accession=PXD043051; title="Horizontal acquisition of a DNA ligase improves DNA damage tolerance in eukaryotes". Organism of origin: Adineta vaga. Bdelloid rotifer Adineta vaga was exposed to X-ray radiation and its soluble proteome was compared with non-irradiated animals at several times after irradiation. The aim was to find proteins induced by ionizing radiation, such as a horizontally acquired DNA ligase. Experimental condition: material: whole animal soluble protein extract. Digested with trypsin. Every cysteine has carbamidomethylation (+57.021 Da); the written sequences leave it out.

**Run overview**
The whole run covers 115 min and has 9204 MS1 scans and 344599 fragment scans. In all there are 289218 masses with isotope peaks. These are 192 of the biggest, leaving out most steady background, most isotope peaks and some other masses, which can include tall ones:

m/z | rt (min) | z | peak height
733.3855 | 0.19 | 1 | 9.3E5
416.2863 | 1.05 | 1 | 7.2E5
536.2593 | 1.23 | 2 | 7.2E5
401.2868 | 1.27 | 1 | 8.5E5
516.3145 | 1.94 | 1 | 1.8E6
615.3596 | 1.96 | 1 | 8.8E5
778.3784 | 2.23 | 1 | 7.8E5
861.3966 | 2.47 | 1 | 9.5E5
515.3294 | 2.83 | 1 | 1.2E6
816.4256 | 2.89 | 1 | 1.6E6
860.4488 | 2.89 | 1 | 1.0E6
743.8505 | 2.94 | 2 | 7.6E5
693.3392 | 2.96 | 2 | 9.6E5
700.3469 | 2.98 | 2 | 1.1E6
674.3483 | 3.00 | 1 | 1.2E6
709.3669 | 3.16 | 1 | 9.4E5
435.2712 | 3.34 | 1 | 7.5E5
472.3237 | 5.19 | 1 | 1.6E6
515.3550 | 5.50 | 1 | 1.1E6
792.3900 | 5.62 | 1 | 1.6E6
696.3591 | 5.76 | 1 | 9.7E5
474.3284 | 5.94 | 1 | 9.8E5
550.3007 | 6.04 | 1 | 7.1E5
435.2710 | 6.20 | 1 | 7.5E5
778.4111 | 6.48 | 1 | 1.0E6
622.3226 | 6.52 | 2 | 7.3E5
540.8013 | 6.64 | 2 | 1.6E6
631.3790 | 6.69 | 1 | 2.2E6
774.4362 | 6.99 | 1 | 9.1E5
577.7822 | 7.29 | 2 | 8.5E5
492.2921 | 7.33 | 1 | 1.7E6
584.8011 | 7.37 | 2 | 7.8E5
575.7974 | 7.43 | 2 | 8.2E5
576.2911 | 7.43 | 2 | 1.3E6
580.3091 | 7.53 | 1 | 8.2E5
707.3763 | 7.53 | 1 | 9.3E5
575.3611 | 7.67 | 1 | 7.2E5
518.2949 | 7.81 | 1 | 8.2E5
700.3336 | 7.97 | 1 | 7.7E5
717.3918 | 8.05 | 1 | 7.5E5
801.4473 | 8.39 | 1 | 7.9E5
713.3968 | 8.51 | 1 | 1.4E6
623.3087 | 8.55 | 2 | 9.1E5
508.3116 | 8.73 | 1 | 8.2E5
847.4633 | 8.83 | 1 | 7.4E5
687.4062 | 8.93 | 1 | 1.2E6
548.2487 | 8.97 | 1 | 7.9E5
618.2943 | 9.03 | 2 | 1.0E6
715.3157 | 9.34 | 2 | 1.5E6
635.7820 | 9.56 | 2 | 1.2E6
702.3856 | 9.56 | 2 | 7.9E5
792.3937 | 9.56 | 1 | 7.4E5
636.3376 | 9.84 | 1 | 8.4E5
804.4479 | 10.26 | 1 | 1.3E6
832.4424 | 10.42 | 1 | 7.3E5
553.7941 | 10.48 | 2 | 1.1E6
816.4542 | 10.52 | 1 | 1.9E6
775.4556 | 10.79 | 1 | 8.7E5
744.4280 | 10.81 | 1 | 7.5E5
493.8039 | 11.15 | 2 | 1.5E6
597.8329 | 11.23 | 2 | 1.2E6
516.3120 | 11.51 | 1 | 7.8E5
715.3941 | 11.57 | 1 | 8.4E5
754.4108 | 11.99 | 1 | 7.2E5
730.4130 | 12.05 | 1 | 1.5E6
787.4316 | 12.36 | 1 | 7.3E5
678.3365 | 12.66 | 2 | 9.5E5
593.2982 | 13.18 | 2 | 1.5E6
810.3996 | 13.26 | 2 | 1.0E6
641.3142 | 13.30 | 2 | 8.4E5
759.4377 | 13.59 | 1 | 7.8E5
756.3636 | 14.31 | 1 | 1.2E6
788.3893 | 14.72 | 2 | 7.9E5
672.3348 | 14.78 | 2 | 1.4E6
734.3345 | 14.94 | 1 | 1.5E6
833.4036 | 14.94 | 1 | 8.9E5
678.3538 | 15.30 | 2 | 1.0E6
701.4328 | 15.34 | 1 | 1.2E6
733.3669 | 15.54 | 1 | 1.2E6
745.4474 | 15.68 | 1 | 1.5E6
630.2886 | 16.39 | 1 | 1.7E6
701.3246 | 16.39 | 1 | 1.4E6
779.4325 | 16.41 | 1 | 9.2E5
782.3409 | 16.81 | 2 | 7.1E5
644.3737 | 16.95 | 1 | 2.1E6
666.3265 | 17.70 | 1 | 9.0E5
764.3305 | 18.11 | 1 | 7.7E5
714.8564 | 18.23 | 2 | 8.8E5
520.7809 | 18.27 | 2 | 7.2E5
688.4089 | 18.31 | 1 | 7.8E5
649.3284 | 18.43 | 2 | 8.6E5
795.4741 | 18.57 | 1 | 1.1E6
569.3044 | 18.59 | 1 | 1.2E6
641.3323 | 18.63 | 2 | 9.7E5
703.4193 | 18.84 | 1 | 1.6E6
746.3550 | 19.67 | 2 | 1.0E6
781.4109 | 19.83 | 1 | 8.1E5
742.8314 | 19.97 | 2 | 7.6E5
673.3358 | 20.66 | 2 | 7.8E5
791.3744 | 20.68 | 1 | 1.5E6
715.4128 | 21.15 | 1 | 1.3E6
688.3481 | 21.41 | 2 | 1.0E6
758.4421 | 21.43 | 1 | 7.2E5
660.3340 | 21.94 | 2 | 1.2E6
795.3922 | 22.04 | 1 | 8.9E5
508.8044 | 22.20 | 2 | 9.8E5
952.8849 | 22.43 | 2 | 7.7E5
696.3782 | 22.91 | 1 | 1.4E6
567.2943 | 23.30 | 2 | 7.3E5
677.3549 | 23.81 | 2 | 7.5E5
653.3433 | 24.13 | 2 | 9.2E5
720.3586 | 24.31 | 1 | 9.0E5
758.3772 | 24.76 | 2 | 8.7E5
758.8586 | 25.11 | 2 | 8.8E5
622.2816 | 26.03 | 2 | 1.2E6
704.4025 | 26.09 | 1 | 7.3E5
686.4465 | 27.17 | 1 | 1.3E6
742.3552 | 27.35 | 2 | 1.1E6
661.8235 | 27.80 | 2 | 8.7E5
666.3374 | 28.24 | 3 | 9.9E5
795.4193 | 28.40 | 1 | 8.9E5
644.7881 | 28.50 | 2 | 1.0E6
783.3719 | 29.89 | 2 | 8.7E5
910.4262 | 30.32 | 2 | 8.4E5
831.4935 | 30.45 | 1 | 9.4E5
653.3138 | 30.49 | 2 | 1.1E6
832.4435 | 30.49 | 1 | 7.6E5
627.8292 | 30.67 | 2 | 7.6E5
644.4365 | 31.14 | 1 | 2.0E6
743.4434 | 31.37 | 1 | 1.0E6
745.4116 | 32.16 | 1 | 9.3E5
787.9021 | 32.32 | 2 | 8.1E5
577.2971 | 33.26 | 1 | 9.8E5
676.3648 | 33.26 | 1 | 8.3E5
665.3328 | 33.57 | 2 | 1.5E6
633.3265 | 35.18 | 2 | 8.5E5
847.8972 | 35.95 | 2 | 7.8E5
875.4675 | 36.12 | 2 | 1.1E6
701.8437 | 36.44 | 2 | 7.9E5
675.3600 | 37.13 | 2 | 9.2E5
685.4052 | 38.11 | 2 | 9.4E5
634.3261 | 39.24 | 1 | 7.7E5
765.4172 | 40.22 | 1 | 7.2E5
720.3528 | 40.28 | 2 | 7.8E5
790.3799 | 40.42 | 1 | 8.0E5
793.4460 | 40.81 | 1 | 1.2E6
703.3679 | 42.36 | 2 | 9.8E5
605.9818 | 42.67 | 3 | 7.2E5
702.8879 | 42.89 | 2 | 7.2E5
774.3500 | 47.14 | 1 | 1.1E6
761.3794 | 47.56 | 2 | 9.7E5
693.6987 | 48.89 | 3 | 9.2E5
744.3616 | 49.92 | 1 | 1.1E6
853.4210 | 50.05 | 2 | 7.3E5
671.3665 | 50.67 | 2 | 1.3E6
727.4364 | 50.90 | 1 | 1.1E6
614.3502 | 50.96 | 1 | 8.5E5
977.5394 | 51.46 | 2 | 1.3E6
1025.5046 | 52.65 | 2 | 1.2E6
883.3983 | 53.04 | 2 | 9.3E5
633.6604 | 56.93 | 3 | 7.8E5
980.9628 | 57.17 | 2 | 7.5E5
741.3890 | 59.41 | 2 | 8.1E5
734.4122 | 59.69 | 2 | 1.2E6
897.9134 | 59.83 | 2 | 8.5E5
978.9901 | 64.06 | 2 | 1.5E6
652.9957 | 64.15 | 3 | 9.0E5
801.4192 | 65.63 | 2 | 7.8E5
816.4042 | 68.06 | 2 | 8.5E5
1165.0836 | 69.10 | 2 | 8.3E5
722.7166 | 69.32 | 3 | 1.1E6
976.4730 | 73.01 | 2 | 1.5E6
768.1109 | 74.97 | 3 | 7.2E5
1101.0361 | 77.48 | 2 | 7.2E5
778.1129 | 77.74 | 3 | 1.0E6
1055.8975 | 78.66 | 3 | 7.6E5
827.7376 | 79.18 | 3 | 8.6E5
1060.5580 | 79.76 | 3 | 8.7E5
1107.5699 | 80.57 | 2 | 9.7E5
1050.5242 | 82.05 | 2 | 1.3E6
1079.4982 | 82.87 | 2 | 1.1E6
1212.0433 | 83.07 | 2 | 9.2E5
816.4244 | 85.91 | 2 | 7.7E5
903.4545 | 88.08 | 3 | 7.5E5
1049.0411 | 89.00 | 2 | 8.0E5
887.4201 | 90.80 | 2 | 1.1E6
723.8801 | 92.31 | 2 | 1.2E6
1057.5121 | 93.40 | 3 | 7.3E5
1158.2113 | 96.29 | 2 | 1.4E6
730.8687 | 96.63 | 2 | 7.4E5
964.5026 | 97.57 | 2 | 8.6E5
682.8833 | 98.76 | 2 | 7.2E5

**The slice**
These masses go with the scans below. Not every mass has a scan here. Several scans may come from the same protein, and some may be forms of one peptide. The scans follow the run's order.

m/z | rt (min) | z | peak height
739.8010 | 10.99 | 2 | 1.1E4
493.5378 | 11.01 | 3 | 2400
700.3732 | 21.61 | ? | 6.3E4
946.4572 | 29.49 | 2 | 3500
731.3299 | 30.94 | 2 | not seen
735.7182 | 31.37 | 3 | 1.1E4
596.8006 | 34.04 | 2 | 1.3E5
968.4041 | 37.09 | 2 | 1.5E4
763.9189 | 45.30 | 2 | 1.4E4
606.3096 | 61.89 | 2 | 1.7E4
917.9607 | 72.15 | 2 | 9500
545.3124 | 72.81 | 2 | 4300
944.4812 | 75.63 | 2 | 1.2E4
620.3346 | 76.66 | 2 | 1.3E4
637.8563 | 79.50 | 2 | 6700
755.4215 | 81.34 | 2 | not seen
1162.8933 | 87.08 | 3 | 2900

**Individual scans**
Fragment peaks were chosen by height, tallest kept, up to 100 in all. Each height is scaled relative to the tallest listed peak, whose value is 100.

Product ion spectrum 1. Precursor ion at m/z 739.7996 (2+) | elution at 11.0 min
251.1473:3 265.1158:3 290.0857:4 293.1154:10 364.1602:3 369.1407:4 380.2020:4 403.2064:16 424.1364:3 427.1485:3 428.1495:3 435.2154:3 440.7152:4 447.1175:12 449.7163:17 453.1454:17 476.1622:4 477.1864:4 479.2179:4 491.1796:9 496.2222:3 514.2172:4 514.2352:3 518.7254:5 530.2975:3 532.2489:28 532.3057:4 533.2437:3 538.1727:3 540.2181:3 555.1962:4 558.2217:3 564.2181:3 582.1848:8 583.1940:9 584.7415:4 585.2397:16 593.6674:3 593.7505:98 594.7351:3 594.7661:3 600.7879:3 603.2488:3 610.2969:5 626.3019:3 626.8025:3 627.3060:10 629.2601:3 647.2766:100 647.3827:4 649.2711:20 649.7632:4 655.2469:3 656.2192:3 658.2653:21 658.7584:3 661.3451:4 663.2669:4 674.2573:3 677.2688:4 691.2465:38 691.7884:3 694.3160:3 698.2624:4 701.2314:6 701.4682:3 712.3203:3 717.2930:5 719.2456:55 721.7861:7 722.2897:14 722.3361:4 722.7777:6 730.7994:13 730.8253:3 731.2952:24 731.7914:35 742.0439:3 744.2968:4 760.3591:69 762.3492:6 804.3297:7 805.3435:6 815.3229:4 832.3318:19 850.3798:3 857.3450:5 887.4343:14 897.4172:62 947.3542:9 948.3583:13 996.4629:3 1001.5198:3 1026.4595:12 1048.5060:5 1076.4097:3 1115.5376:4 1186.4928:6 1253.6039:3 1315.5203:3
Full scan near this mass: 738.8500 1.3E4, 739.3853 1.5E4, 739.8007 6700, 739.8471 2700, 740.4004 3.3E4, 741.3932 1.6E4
Ranked matches:
* YECEHIDENNR, probability 0.99
Protein: Splicing factor 45 (EDS130_LOCUS26527, A0A814Y1A3, Adineta ricciae)
What each peak is:
y5: 647.2766
y9++: 593.7505
y6: 760.3591
y7: 897.4172
b5: 719.2456
prec-NH3++ M+1: 731.7914
y4: 532.2489
prec-NH3++: 731.2952
y10++: 658.2653
y10-H2O++: 649.2711
b6: 832.3318
b3: 453.1454
y9-NH3++: 585.2397
y3: 403.2064
prec-H2O++: 730.7994
y8: 1026.4595
b2: 293.1154
b7: 947.3542
b4: 582.1848
y9: 1186.4928
b5-H2O: 701.2314
y10-NH3++: 649.7632
y9-H2O++: 584.7415
a2: 265.1158
b8: 1076.4097
y5-H2O: 629.2601
y10: 1315.5203
y4-H2O: 514.2352

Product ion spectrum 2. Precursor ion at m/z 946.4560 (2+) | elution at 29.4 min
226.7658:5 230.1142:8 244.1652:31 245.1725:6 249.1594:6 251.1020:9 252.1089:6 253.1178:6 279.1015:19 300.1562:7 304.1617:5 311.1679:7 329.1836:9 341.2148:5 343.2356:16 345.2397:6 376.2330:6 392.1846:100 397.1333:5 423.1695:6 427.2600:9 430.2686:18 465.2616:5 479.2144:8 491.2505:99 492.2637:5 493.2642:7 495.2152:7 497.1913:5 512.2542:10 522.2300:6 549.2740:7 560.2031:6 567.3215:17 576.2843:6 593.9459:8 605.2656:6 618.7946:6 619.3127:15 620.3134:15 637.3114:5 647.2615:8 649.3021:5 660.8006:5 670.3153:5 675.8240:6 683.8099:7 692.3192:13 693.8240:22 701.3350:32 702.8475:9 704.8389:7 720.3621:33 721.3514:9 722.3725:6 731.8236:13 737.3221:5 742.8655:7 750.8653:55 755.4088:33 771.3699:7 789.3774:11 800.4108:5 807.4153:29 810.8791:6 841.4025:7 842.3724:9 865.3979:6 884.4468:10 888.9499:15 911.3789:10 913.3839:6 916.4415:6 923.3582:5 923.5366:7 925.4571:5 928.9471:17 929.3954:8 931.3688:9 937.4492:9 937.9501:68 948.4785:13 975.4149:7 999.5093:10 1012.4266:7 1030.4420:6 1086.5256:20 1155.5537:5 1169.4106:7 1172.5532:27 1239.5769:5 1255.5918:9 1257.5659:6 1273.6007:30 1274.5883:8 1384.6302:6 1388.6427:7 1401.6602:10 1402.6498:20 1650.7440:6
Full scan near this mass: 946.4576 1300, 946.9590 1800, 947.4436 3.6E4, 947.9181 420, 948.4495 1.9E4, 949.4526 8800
Ranked matches: no confident match

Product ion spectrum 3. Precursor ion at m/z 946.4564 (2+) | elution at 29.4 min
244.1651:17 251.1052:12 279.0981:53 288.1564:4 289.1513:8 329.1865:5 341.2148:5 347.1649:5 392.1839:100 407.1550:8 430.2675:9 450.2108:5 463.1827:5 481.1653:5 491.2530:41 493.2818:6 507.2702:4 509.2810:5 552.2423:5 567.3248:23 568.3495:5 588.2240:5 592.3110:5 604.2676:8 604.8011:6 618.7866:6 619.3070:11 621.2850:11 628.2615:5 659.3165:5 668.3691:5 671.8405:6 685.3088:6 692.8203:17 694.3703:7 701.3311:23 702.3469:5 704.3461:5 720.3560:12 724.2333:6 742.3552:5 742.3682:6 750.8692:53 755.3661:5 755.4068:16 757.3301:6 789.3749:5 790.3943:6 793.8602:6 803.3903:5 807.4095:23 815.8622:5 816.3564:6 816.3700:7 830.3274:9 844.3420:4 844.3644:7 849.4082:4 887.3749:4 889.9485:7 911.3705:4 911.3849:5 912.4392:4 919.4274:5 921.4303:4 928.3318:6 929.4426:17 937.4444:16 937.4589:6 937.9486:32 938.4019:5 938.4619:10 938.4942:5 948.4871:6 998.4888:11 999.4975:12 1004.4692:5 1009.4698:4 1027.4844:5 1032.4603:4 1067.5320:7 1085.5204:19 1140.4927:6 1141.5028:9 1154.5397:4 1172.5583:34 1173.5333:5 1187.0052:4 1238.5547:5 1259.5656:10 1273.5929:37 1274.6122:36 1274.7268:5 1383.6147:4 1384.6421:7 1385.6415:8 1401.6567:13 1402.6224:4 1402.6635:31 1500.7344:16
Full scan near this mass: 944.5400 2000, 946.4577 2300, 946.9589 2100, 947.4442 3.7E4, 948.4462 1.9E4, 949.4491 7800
Ranked matches: unknown

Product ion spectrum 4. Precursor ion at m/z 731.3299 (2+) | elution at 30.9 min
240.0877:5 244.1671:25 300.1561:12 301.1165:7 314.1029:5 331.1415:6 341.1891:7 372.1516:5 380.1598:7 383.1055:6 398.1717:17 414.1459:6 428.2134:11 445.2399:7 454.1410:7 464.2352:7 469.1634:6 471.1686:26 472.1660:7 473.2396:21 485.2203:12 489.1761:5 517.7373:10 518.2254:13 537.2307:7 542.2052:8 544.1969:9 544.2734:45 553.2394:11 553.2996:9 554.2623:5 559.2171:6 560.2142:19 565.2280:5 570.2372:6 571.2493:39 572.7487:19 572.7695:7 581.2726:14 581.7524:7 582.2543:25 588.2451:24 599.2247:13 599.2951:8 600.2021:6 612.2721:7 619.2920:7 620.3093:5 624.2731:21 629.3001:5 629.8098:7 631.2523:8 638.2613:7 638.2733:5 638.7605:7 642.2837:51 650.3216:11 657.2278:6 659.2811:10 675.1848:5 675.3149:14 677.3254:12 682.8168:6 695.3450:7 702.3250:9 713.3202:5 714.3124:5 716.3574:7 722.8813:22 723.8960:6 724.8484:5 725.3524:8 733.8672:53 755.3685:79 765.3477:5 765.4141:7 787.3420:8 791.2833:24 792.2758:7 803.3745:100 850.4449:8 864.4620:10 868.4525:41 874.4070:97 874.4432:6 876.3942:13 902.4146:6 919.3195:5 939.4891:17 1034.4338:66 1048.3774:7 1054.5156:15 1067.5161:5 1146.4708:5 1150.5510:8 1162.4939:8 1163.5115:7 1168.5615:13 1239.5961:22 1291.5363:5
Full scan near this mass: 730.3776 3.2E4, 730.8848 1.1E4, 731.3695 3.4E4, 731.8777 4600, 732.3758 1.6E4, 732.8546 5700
Ranked matches:
* GIEQCAAGMANDPK, probability 0.99
Protein: Exocyst complex component Sec3 C-terminal domain-containing protein (EDS130_LOCUS30162, A0A815WEZ0, Adineta ricciae)
What each peak is:
y8: 803.3745
y9: 874.4070
y10: 1034.4338
y5: 544.2734
y2: 244.1671
b5: 588.2451
y4: 473.2396
y11-H2O++: 572.7487
y6: 675.3149
b3: 300.1561
b4: 428.2134
b6: 659.2811
y11: 1162.4939
b8: 787.3420
int(AND): 301.1165
y11++: 581.7524
b5-H2O: 570.2372
int(AAGM): 331.1415
int(EQCA): 489.1761
y12: 1291.5363

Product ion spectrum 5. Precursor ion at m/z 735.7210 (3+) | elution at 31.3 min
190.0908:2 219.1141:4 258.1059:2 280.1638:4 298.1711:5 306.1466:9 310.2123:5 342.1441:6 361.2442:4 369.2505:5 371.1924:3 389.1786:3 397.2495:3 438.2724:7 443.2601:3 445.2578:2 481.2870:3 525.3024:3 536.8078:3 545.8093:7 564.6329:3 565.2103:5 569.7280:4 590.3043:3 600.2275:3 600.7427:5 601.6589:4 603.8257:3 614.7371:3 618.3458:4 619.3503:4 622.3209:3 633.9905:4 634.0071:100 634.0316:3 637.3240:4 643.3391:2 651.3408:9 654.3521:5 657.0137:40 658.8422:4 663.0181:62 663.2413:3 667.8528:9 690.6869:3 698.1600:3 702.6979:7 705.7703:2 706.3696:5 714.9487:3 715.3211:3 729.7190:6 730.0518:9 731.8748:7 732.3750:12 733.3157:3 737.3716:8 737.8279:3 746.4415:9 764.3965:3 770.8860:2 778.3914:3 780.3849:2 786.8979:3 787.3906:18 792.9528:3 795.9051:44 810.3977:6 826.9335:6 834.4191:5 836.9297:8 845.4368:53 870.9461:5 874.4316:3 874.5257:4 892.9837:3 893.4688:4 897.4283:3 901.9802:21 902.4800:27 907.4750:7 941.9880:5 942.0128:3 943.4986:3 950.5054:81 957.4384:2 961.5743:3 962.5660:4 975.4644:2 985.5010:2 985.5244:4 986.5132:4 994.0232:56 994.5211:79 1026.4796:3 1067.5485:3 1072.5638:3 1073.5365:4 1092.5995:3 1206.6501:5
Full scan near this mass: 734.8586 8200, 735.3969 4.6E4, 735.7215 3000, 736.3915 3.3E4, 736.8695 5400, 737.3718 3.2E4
Ranked matches: not identified

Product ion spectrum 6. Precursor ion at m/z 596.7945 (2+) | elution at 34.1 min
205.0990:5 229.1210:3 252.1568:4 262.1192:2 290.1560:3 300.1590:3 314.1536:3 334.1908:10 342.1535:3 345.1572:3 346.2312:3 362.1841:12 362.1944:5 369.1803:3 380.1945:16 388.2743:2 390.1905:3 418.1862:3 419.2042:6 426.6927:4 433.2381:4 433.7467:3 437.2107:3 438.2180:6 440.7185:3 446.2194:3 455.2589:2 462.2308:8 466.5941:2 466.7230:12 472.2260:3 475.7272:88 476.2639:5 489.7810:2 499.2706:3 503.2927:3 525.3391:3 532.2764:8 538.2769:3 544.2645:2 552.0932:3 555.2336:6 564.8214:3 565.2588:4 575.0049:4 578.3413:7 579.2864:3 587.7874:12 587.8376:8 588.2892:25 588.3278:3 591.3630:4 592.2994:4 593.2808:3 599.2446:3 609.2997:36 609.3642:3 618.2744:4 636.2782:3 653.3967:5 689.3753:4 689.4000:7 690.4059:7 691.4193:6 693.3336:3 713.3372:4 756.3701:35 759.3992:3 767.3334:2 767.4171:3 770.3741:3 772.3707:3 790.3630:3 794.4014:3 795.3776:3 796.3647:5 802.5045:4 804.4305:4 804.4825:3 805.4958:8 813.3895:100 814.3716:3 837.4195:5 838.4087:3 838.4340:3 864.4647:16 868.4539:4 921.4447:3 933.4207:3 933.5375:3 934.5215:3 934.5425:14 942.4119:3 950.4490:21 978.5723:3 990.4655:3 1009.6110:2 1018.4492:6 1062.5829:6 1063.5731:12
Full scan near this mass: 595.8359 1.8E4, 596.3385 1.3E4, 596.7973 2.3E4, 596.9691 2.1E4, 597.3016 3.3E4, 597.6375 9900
Ranked matches:
* EIHGFFESAR, probability 0.98
Protein: Exocyst complex component Sec3 C-terminal domain-containing protein (EDS130_LOCUS30162, A0A815WEZ0, Adineta ricciae)
What each peak is:
y7: 813.3895
y8++: 475.7272
y5: 609.2997
y6: 756.3701
y8: 950.4490
b3: 380.1945
y8-H2O++: 466.7230
b3-H2O: 362.1841
prec-H2O++: 587.7874
y9++: 532.2764
y4: 462.2308
b4-H2O: 419.2042
int(GF): 205.0990
y7-NH3: 796.3647
b6-H2O: 713.3372
int(HGF): 342.1535
y8-NH3: 933.4207
y7-H2O: 795.3776
b4: 437.2107

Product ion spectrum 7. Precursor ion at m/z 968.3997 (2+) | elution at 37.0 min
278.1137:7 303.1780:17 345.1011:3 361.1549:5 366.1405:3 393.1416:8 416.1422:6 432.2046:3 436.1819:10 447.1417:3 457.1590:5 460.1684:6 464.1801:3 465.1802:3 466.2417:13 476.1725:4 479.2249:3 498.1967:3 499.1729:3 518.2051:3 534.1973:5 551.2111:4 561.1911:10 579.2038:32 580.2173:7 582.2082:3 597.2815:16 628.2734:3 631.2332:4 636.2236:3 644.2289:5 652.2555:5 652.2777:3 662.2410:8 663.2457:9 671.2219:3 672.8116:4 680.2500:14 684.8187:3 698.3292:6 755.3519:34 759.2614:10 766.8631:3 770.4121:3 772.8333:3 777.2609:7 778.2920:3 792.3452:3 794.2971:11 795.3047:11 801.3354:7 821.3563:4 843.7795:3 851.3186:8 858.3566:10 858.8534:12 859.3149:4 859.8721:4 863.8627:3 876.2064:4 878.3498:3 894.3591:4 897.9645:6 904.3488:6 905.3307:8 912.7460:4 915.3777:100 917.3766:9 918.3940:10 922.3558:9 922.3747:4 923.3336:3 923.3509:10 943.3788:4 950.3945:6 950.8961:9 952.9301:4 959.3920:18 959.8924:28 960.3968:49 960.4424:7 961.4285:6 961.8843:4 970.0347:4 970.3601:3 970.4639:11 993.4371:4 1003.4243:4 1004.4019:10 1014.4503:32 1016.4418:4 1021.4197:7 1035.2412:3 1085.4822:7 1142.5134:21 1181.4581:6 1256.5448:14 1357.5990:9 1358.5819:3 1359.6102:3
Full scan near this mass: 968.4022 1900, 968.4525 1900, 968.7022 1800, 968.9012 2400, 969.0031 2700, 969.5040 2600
Ranked matches: unassigned

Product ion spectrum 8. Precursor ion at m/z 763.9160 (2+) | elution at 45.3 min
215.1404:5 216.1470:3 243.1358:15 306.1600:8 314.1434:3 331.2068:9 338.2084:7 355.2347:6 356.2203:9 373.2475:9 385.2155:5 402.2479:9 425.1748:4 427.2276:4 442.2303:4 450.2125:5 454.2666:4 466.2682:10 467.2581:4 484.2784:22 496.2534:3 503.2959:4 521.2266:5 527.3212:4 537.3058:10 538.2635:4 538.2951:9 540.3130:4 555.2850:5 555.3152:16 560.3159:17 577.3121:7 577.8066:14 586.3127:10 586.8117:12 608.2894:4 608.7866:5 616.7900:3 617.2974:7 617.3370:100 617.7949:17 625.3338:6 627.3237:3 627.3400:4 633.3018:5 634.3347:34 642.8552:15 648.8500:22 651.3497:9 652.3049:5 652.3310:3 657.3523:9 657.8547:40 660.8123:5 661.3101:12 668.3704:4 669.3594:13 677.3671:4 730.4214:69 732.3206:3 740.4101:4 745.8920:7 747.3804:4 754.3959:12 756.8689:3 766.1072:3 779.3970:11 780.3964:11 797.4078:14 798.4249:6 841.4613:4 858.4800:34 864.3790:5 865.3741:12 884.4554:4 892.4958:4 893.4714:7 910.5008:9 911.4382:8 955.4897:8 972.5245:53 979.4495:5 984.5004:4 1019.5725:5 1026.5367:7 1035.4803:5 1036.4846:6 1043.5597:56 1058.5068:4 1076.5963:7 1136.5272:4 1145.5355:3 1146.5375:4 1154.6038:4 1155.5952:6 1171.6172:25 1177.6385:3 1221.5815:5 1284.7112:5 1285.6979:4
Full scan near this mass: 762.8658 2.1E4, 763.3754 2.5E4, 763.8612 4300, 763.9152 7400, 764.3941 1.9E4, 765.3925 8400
Ranked matches:
* ELLQANQLGGTAGVR, probability 0.99
Protein: Splicing factor 45 (EDS130_LOCUS26527, A0A814Y1A3, Adineta ricciae)
What each peak is:
y7: 617.3370
y8: 730.4214
y11: 1043.5597
y10: 972.5245
y9: 858.4800
y13-NH3++: 634.3347
y12: 1171.6172
b4: 484.2784
y6: 560.3159
b5: 555.3152
y13++: 642.8552
b2: 243.1358
b7: 797.4078
y12-NH3++: 577.8066
b6: 669.3594
y12++ M+1: 586.8117
b7-NH3: 780.3964
b7-H2O: 779.3970
b5-H2O: 537.3058
b4-H2O: 466.2682
y12++: 586.3127
b6-H2O: 651.3497
b8: 910.5008
y4: 402.2479
y3: 331.2068
b3: 356.2203
y10-NH3: 955.4897
b3-H2O: 338.2084
y11-NH3: 1026.5367
b8-NH3: 893.4714
y12-H2O++: 577.3121
int(LLQ): 355.2347
a2: 215.1404
y13: 1284.7112
y4-NH3: 385.2155
y5: 503.2959
y12-NH3: 1154.6038
y9-NH3: 841.4613
a5: 527.3212
int(LQAN): 427.2276
b8-H2O: 892.4958
b6-NH3: 652.3310

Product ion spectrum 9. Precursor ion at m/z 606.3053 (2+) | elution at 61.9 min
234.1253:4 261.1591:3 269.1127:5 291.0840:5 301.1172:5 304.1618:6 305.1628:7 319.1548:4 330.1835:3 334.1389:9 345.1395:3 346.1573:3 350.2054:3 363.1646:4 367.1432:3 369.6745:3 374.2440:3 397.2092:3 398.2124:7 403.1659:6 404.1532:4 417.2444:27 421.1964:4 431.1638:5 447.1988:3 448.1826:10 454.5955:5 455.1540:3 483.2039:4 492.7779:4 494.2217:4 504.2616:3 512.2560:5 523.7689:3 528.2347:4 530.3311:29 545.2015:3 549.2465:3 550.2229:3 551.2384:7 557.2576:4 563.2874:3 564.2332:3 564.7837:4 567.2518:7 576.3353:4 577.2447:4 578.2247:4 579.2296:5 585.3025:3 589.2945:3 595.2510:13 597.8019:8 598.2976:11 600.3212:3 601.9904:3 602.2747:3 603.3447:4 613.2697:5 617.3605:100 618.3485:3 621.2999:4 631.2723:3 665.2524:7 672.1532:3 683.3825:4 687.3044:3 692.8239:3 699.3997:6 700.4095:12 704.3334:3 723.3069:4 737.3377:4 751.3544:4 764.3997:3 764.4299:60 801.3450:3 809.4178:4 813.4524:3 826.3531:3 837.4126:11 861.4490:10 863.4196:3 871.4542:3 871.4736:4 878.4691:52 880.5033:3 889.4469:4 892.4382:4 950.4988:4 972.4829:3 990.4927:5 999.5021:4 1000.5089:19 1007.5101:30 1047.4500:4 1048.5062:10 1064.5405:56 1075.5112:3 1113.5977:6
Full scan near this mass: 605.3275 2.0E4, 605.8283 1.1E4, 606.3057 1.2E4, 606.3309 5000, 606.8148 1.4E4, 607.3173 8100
Ranked matches:
* FGENFSLLER, probability 0.99
Protein: AB hydrolase-1 domain-containing protein (IZO911_LOCUS21513, A0A819BGK3, Adineta steineri)
What each peak is:
y5: 617.3605
y6: 764.4299
y9: 1064.5405
y7: 878.4691
y8: 1007.5101
y4: 530.3311
y3: 417.2444
b5: 595.2510
y7-NH3: 861.4490
b4: 448.1826
b3: 334.1389
b6-NH3: 665.2524
a5: 567.2518
y2: 304.1618
y8-NH3: 990.4927
b5-NH3: 578.2247
b5-H2O: 577.2447
y8++: 504.2616
y9-H2O++: 523.7689

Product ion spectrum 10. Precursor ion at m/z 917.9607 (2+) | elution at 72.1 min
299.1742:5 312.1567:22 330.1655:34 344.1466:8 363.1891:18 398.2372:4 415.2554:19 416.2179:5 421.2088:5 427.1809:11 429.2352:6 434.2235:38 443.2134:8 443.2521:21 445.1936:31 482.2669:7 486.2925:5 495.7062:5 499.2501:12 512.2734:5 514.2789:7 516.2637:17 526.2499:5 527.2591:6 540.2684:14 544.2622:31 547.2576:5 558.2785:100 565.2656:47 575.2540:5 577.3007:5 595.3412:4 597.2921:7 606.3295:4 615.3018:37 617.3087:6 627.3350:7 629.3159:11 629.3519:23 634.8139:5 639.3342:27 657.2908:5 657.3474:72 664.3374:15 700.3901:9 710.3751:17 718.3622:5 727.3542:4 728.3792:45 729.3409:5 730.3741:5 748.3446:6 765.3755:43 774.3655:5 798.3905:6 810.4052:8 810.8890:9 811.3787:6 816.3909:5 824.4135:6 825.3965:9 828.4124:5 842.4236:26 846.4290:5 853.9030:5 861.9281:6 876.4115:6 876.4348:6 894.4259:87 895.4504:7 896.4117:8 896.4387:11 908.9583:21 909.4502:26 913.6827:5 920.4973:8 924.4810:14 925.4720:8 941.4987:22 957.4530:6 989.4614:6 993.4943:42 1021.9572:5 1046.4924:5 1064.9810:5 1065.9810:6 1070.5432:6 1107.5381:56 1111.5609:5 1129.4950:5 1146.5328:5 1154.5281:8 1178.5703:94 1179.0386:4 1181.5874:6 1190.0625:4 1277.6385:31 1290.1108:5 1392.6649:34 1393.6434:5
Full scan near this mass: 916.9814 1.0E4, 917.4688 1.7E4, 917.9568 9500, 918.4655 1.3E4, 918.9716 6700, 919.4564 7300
Ranked matches:
* LTDLDVANVETVMASEK, probability 0.99
Protein: Exocyst complex component Sec3 C-terminal domain-containing protein (EDS130_LOCUS30162, A0A815WEZ0, Adineta ricciae)
What each peak is:
b5: 558.2785
y11: 1178.5703
y8: 894.4259
b6: 657.3474
y10: 1107.5381
y5: 565.2656
b7: 728.3792
y7: 765.3755
y9: 993.4943
y4: 434.2235
y13: 1392.6649
b3: 330.1655
y12: 1277.6385
int(TDLD): 445.1936
y12++: 639.3342
b8: 842.4236
prec-NH3++: 909.4502
a6: 629.3519
b3-H2O: 312.1567
b9: 941.4987
prec-H2O++: 908.9583
b4: 443.2521
a4: 415.2554
y3: 363.1891
b7-H2O: 710.3751
y6: 664.3374
b5-H2O: 540.2684
b9-NH3: 924.4810
a7: 700.3901
y15++: 810.8890
b8-NH3: 825.3965
int(DLDV): 443.2134
int(DLD): 344.1466
y8-H2O: 876.4115
b10: 1070.5432
b8-H2O: 824.4135
int(VETV): 429.2352
y7-NH3: 748.3446
y5-H2O: 547.2576
y4-H2O: 416.2179

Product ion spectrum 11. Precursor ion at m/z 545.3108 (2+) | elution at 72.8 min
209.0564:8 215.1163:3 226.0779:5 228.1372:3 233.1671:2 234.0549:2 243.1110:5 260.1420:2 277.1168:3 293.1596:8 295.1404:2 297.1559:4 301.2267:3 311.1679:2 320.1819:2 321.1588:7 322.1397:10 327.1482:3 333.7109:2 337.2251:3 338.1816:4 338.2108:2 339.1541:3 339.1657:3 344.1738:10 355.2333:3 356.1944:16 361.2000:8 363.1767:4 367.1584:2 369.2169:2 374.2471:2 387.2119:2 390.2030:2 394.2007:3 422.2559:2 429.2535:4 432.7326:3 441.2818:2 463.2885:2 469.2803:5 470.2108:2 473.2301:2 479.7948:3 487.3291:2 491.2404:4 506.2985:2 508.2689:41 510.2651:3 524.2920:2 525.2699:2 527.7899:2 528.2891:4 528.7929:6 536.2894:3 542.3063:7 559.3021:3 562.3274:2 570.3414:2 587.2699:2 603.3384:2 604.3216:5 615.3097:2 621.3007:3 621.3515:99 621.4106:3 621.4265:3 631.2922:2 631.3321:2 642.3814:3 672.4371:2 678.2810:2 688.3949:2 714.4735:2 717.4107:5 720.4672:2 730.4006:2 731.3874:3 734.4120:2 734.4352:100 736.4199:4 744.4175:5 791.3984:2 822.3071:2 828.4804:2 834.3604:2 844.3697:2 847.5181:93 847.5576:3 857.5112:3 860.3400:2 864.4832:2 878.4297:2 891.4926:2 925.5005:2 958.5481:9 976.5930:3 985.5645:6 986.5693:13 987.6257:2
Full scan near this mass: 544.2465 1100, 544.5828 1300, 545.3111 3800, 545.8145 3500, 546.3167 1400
Ranked matches:
* NQLILFWR, probability 0.90
Protein: AB hydrolase-1 domain-containing protein (IZO911_LOCUS21513, A0A819BGK3, Adineta steineri)
What each peak is:
y5: 734.4352
y4: 621.3515
y6: 847.5181
y3: 508.2689
b3: 356.1944
y2-NH3: 344.1738
y7-NH3: 958.5481
y2: 361.2000
b2: 243.1110
y4-NH3: 604.3216
b2-NH3: 226.0779
b4: 469.2803
y5-NH3: 717.4107
y3-NH3: 491.2404
b3-H2O: 338.1816
a2: 215.1163
b3-NH3: 339.1657
int(QLI): 355.2333
int(ILF): 374.2471
int(LILF): 487.3291
a4: 441.2818
y4-H2O: 603.3384

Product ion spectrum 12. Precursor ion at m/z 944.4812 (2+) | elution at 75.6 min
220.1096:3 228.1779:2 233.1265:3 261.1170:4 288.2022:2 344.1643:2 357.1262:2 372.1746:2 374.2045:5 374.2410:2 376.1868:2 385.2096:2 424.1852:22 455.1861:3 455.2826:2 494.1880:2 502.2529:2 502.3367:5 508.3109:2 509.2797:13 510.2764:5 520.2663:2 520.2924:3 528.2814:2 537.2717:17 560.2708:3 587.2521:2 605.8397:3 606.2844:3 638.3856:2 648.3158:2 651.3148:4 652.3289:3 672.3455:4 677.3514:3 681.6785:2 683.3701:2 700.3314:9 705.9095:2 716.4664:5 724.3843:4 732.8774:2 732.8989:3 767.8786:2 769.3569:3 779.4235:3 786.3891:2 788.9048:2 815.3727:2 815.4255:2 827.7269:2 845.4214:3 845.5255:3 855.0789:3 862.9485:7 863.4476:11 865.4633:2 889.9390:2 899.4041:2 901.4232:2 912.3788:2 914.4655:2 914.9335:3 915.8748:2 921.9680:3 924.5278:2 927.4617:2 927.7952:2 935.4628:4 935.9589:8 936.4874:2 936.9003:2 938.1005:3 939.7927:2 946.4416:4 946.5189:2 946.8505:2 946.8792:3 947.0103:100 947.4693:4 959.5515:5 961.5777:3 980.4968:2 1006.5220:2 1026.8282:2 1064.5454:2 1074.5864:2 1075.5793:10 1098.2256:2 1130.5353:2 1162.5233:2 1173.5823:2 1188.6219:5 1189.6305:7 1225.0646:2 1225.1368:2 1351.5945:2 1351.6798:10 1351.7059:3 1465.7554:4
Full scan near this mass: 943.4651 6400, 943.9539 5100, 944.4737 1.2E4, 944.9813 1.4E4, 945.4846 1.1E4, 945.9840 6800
Ranked matches:
* YP(+15.99)FIYNDDQTLTLLR, probability 0.60
Protein: AB hydrolase-1 domain-containing protein (IZO911_LOCUS21513, A0A819BGK3, Adineta steineri), if the peptide is right
What each peak is:
b3: 424.1852
b4: 537.2717
a4: 509.2797
y14++ M+1: 863.4476
y11: 1351.6798
b5: 700.3314
prec-NH3++: 935.9589
y14++: 862.9485
y10 M+1: 1189.6305
y10: 1188.6219
int(P(+15.99)FI): 374.2045
y4: 502.3367
y6: 716.4664
y8: 959.5515
prec-H2O++: 935.4628
int(P(+15.99)FIYN): 651.3148
y12-NH3++: 724.3843
y12++: 732.8989
y9: 1074.5864
b7-NH3: 912.3788
y2: 288.2022

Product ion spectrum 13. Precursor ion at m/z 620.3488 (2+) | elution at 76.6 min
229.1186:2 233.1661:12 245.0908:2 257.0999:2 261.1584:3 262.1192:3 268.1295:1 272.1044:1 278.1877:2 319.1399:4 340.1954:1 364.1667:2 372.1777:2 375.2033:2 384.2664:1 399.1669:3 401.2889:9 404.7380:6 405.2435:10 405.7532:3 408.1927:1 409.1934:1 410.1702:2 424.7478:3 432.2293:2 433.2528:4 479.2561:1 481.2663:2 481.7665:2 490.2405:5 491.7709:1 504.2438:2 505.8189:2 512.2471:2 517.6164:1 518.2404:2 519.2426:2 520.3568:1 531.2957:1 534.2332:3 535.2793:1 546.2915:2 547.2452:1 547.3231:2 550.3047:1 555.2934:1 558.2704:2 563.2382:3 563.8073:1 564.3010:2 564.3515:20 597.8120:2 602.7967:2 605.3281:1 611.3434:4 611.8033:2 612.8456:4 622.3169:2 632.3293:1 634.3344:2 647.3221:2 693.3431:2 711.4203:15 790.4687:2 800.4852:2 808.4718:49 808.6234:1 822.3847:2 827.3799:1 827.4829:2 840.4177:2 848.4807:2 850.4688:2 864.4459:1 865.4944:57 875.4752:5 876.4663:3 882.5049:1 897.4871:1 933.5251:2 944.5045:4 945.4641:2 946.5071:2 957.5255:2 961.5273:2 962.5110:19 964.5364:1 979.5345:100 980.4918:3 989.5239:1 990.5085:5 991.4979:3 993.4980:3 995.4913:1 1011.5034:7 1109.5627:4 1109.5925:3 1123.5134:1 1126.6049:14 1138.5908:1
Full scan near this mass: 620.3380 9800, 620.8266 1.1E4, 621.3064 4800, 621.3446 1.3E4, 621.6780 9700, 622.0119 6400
Ranked matches:
* LFNGPFYLIR, probability 0.99
Protein: a variant or close relative of AB hydrolase-1 domain-containing protein (IZO911_LOCUS21513, A0A819BGK3, Adineta steineri)
What each peak is:
y8: 979.5345
y7: 865.4944
y6: 808.4718
y4: 564.3515
y8-NH3: 962.5110
y5: 711.4203
y9: 1126.6049
a2: 233.1661
y3: 401.2889
y6++: 404.7380
prec-H2O++: 611.3434
int(FNG): 319.1399
y7++: 433.2528
int(FN): 262.1192
b2: 261.1584
b3: 375.2033
y4-NH3: 547.3231
b5-NH3: 512.2471
b4: 432.2293
b7-NH3: 822.3847
int(PFY): 408.1927
y9++: 563.8073
y9-NH3++: 555.2934

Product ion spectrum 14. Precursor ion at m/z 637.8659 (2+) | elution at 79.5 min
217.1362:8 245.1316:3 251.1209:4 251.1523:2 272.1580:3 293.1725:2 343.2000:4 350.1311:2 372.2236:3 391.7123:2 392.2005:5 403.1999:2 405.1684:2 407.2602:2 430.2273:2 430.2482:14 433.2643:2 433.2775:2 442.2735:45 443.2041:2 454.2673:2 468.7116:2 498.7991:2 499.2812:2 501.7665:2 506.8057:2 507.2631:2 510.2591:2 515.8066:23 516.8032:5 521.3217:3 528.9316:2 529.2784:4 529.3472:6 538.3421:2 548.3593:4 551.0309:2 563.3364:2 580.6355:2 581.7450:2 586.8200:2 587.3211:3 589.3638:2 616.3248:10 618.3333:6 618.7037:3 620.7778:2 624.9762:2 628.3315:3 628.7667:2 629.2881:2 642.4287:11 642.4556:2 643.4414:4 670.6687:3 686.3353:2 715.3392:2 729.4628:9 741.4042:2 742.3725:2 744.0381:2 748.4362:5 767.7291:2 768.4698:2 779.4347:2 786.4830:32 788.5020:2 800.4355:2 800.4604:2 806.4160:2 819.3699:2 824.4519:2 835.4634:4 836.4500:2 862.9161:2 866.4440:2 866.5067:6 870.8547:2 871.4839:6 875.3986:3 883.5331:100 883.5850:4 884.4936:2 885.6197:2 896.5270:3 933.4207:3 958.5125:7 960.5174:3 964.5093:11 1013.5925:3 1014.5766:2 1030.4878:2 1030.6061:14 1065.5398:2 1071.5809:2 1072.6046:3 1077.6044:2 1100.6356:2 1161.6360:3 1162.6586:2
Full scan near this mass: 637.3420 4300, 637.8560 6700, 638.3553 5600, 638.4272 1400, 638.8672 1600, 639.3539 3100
Ranked matches:
* LMFPGSLQLLR, probability 0.95
Protein: AB hydrolase-1 domain-containing protein (IZO911_LOCUS21513, A0A819BGK3, Adineta steineri)
What each peak is:
y8: 883.5331
y8++: 442.2735
y7: 786.4830
y9++: 515.8066
y9: 1030.6061
y5: 642.4287
y6: 729.4628
a2: 217.1362
y8-NH3: 866.5067
y4: 529.3472
b3: 392.2005
b2: 245.1316
y10: 1161.6360
y7-H2O: 768.4698
y9-H2O++: 506.8057
y8-H2O++: 433.2643

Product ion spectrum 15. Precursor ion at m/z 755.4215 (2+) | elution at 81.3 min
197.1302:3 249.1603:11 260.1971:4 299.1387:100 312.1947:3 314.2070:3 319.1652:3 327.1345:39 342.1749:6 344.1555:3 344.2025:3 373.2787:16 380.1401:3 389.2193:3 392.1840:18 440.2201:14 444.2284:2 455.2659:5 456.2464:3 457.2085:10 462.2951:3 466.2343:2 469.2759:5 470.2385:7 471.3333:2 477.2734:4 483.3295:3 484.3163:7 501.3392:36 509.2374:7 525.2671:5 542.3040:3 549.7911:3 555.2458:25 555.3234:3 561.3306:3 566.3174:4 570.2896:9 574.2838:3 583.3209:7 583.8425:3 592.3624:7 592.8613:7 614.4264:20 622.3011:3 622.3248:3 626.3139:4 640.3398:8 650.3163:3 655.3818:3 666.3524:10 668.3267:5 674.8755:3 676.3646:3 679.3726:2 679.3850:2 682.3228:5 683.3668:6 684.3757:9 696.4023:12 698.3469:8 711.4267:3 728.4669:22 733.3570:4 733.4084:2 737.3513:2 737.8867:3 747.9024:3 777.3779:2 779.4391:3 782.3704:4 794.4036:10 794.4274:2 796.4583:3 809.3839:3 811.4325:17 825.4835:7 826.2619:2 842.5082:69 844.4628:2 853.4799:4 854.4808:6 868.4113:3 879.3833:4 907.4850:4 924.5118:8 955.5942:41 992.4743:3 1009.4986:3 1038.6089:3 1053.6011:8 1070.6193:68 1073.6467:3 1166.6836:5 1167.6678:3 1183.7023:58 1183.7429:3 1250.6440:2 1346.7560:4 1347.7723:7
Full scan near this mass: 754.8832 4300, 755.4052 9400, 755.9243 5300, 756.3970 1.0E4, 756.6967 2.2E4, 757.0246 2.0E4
Ranked matches:
* YYLDLNNIQLLK, probability 0.99
Protein: AB hydrolase-1 domain-containing protein (IZO911_LOCUS21513, A0A819BGK3, Adineta steineri)
What each peak is:
a2: 299.1387
y7: 842.5082
y9: 1070.6193
y10: 1183.7023
y8: 955.5942
b2: 327.1345
y4: 501.3392
b4: 555.2458
y6: 728.4669
y5: 614.4264
int(YLD): 392.1840
y3: 373.2787
b3: 440.2201
y9-NH3: 1053.6011
int(NNIQ): 470.2385
y4-NH3: 484.3163
y10++ M+1: 592.8613
y10++: 592.3624
y7-NH3: 825.4835
int(LNN): 342.1749
int(NIQL): 469.2759
b5: 668.3267
y10-NH3: 1166.6836
b7-NH3: 879.3833
b6: 782.3704
y11: 1346.7560
y2: 260.1971
int(LDLN): 456.2464
y4-H2O: 483.3295
b5-H2O: 650.3163
y10-NH3++: 583.8425
b8-NH3: 992.4743
b8: 1009.4986
b10: 1250.6440

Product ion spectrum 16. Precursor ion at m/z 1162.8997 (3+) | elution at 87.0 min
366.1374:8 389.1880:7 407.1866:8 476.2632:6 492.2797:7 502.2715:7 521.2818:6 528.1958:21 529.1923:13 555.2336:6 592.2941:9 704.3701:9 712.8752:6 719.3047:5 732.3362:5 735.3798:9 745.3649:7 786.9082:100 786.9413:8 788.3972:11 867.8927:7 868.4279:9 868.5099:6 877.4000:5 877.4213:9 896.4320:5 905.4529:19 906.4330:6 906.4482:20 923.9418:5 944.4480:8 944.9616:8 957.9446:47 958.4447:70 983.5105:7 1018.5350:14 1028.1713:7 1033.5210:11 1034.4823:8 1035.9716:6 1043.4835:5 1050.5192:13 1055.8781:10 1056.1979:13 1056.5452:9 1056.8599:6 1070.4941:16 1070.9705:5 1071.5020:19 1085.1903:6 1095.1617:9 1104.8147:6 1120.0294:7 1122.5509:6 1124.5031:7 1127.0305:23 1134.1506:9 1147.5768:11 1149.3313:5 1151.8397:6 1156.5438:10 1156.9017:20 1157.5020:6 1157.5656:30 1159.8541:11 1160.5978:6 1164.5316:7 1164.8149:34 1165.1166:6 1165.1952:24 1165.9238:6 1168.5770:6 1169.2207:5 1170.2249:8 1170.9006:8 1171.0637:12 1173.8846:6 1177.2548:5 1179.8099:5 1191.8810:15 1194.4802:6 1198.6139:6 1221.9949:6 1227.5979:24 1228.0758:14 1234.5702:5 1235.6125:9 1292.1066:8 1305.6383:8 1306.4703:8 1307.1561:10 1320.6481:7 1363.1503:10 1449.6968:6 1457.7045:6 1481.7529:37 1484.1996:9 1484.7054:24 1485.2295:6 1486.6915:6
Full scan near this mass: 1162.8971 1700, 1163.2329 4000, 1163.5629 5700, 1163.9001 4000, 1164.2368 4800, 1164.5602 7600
Ranked matches:
* GYSVLGWNRPGFGESSGYPGALSEINSIDAVMR, probability 0.90
Protein: a variant or close relative of AB hydrolase-1 domain-containing protein (IZO911_LOCUS21513, A0A819BGK3, Adineta steineri)
What each peak is:
y15++: 786.9082
b18++ M+1: 958.4447
b18++: 957.9446
y24++: 1227.5979
y28++ M+1: 1484.7054
b22++: 1127.0305
prec-H2O+++: 1156.9017
y8 M+1: 906.4482
y8: 905.4529
b21++: 1070.4941
y9: 1018.5350
y10: 1147.5768
b9: 1033.5210
y28++: 1484.1996
y16++: 868.4279
b8: 877.4213
y6: 704.3701
b4: 407.1866
y25++: 1305.6383
b5-H2O: 502.2715
b17-NH3++: 867.8927
b4-H2O: 389.1880
b7-H2O: 745.3649
y4: 476.2632

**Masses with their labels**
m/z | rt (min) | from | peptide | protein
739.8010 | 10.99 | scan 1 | YECEHIDENNR | Splicing factor 45 (A0A814Y1A3)
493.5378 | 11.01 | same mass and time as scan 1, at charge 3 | YECEHIDENNR | Splicing factor 45 (A0A814Y1A3)
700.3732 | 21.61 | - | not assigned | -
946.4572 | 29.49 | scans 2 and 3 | not assigned | -
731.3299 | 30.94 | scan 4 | GIEQCAAGMANDPK | Exocyst complex component Sec3 C-terminal domain-containing protein (A0A815WEZ0)
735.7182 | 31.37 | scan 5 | not assigned | -
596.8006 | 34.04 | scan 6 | EIHGFFESAR | Exocyst complex component Sec3 C-terminal domain-containing protein (A0A815WEZ0)
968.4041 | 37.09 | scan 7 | not assigned | -
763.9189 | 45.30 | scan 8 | ELLQANQLGGTAGVR | Splicing factor 45 (A0A814Y1A3)
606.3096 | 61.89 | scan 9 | FGENFSLLER | AB hydrolase-1 domain-containing protein (A0A819BGK3)
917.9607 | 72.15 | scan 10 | LTDLDVANVETVMASEK | Exocyst complex component Sec3 C-terminal domain-containing protein (A0A815WEZ0)
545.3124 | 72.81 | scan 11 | NQLILFWR | AB hydrolase-1 domain-containing protein (A0A819BGK3)
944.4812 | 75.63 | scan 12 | YP(+15.99)FIYNDDQTLTLLR (uncertain) | AB hydrolase-1 domain-containing protein (A0A819BGK3), if the peptide is right
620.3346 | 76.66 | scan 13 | LFNGPFYLIR | a variant or close relative of AB hydrolase-1 domain-containing protein (A0A819BGK3)
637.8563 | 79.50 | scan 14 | LMFPGSLQLLR | AB hydrolase-1 domain-containing protein (A0A819BGK3)
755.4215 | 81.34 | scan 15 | YYLDLNNIQLLK | AB hydrolase-1 domain-containing protein (A0A819BGK3)
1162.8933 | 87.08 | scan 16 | GYSVLGWNRPGFGESSGYPGALSEINSIDAVMR | a variant or close relative of AB hydrolase-1 domain-containing protein (A0A819BGK3)

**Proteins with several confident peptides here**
- Scans 1 and 8: 2 peptides of Splicing factor 45 (EDS130_LOCUS26527, A0A814Y1A3, Adineta ricciae). These scans cover residues 756-770 and 1019-1029 of its 1145 residues.
- Scans 4, 6 and 10: 3 peptides of Exocyst complex component Sec3 C-terminal domain-containing protein (EDS130_LOCUS30162, A0A815WEZ0, Adineta ricciae). These scans cover residues 41-57, 265-274 and 518-531 of its 704 residues.
- Scans 9, 11, 13, 14, 15 and 16: 6 peptides of AB hydrolase-1 domain-containing protein (IZO911_LOCUS21513, A0A819BGK3, Adineta steineri) or of its close relatives. Scan 12 may belong here too.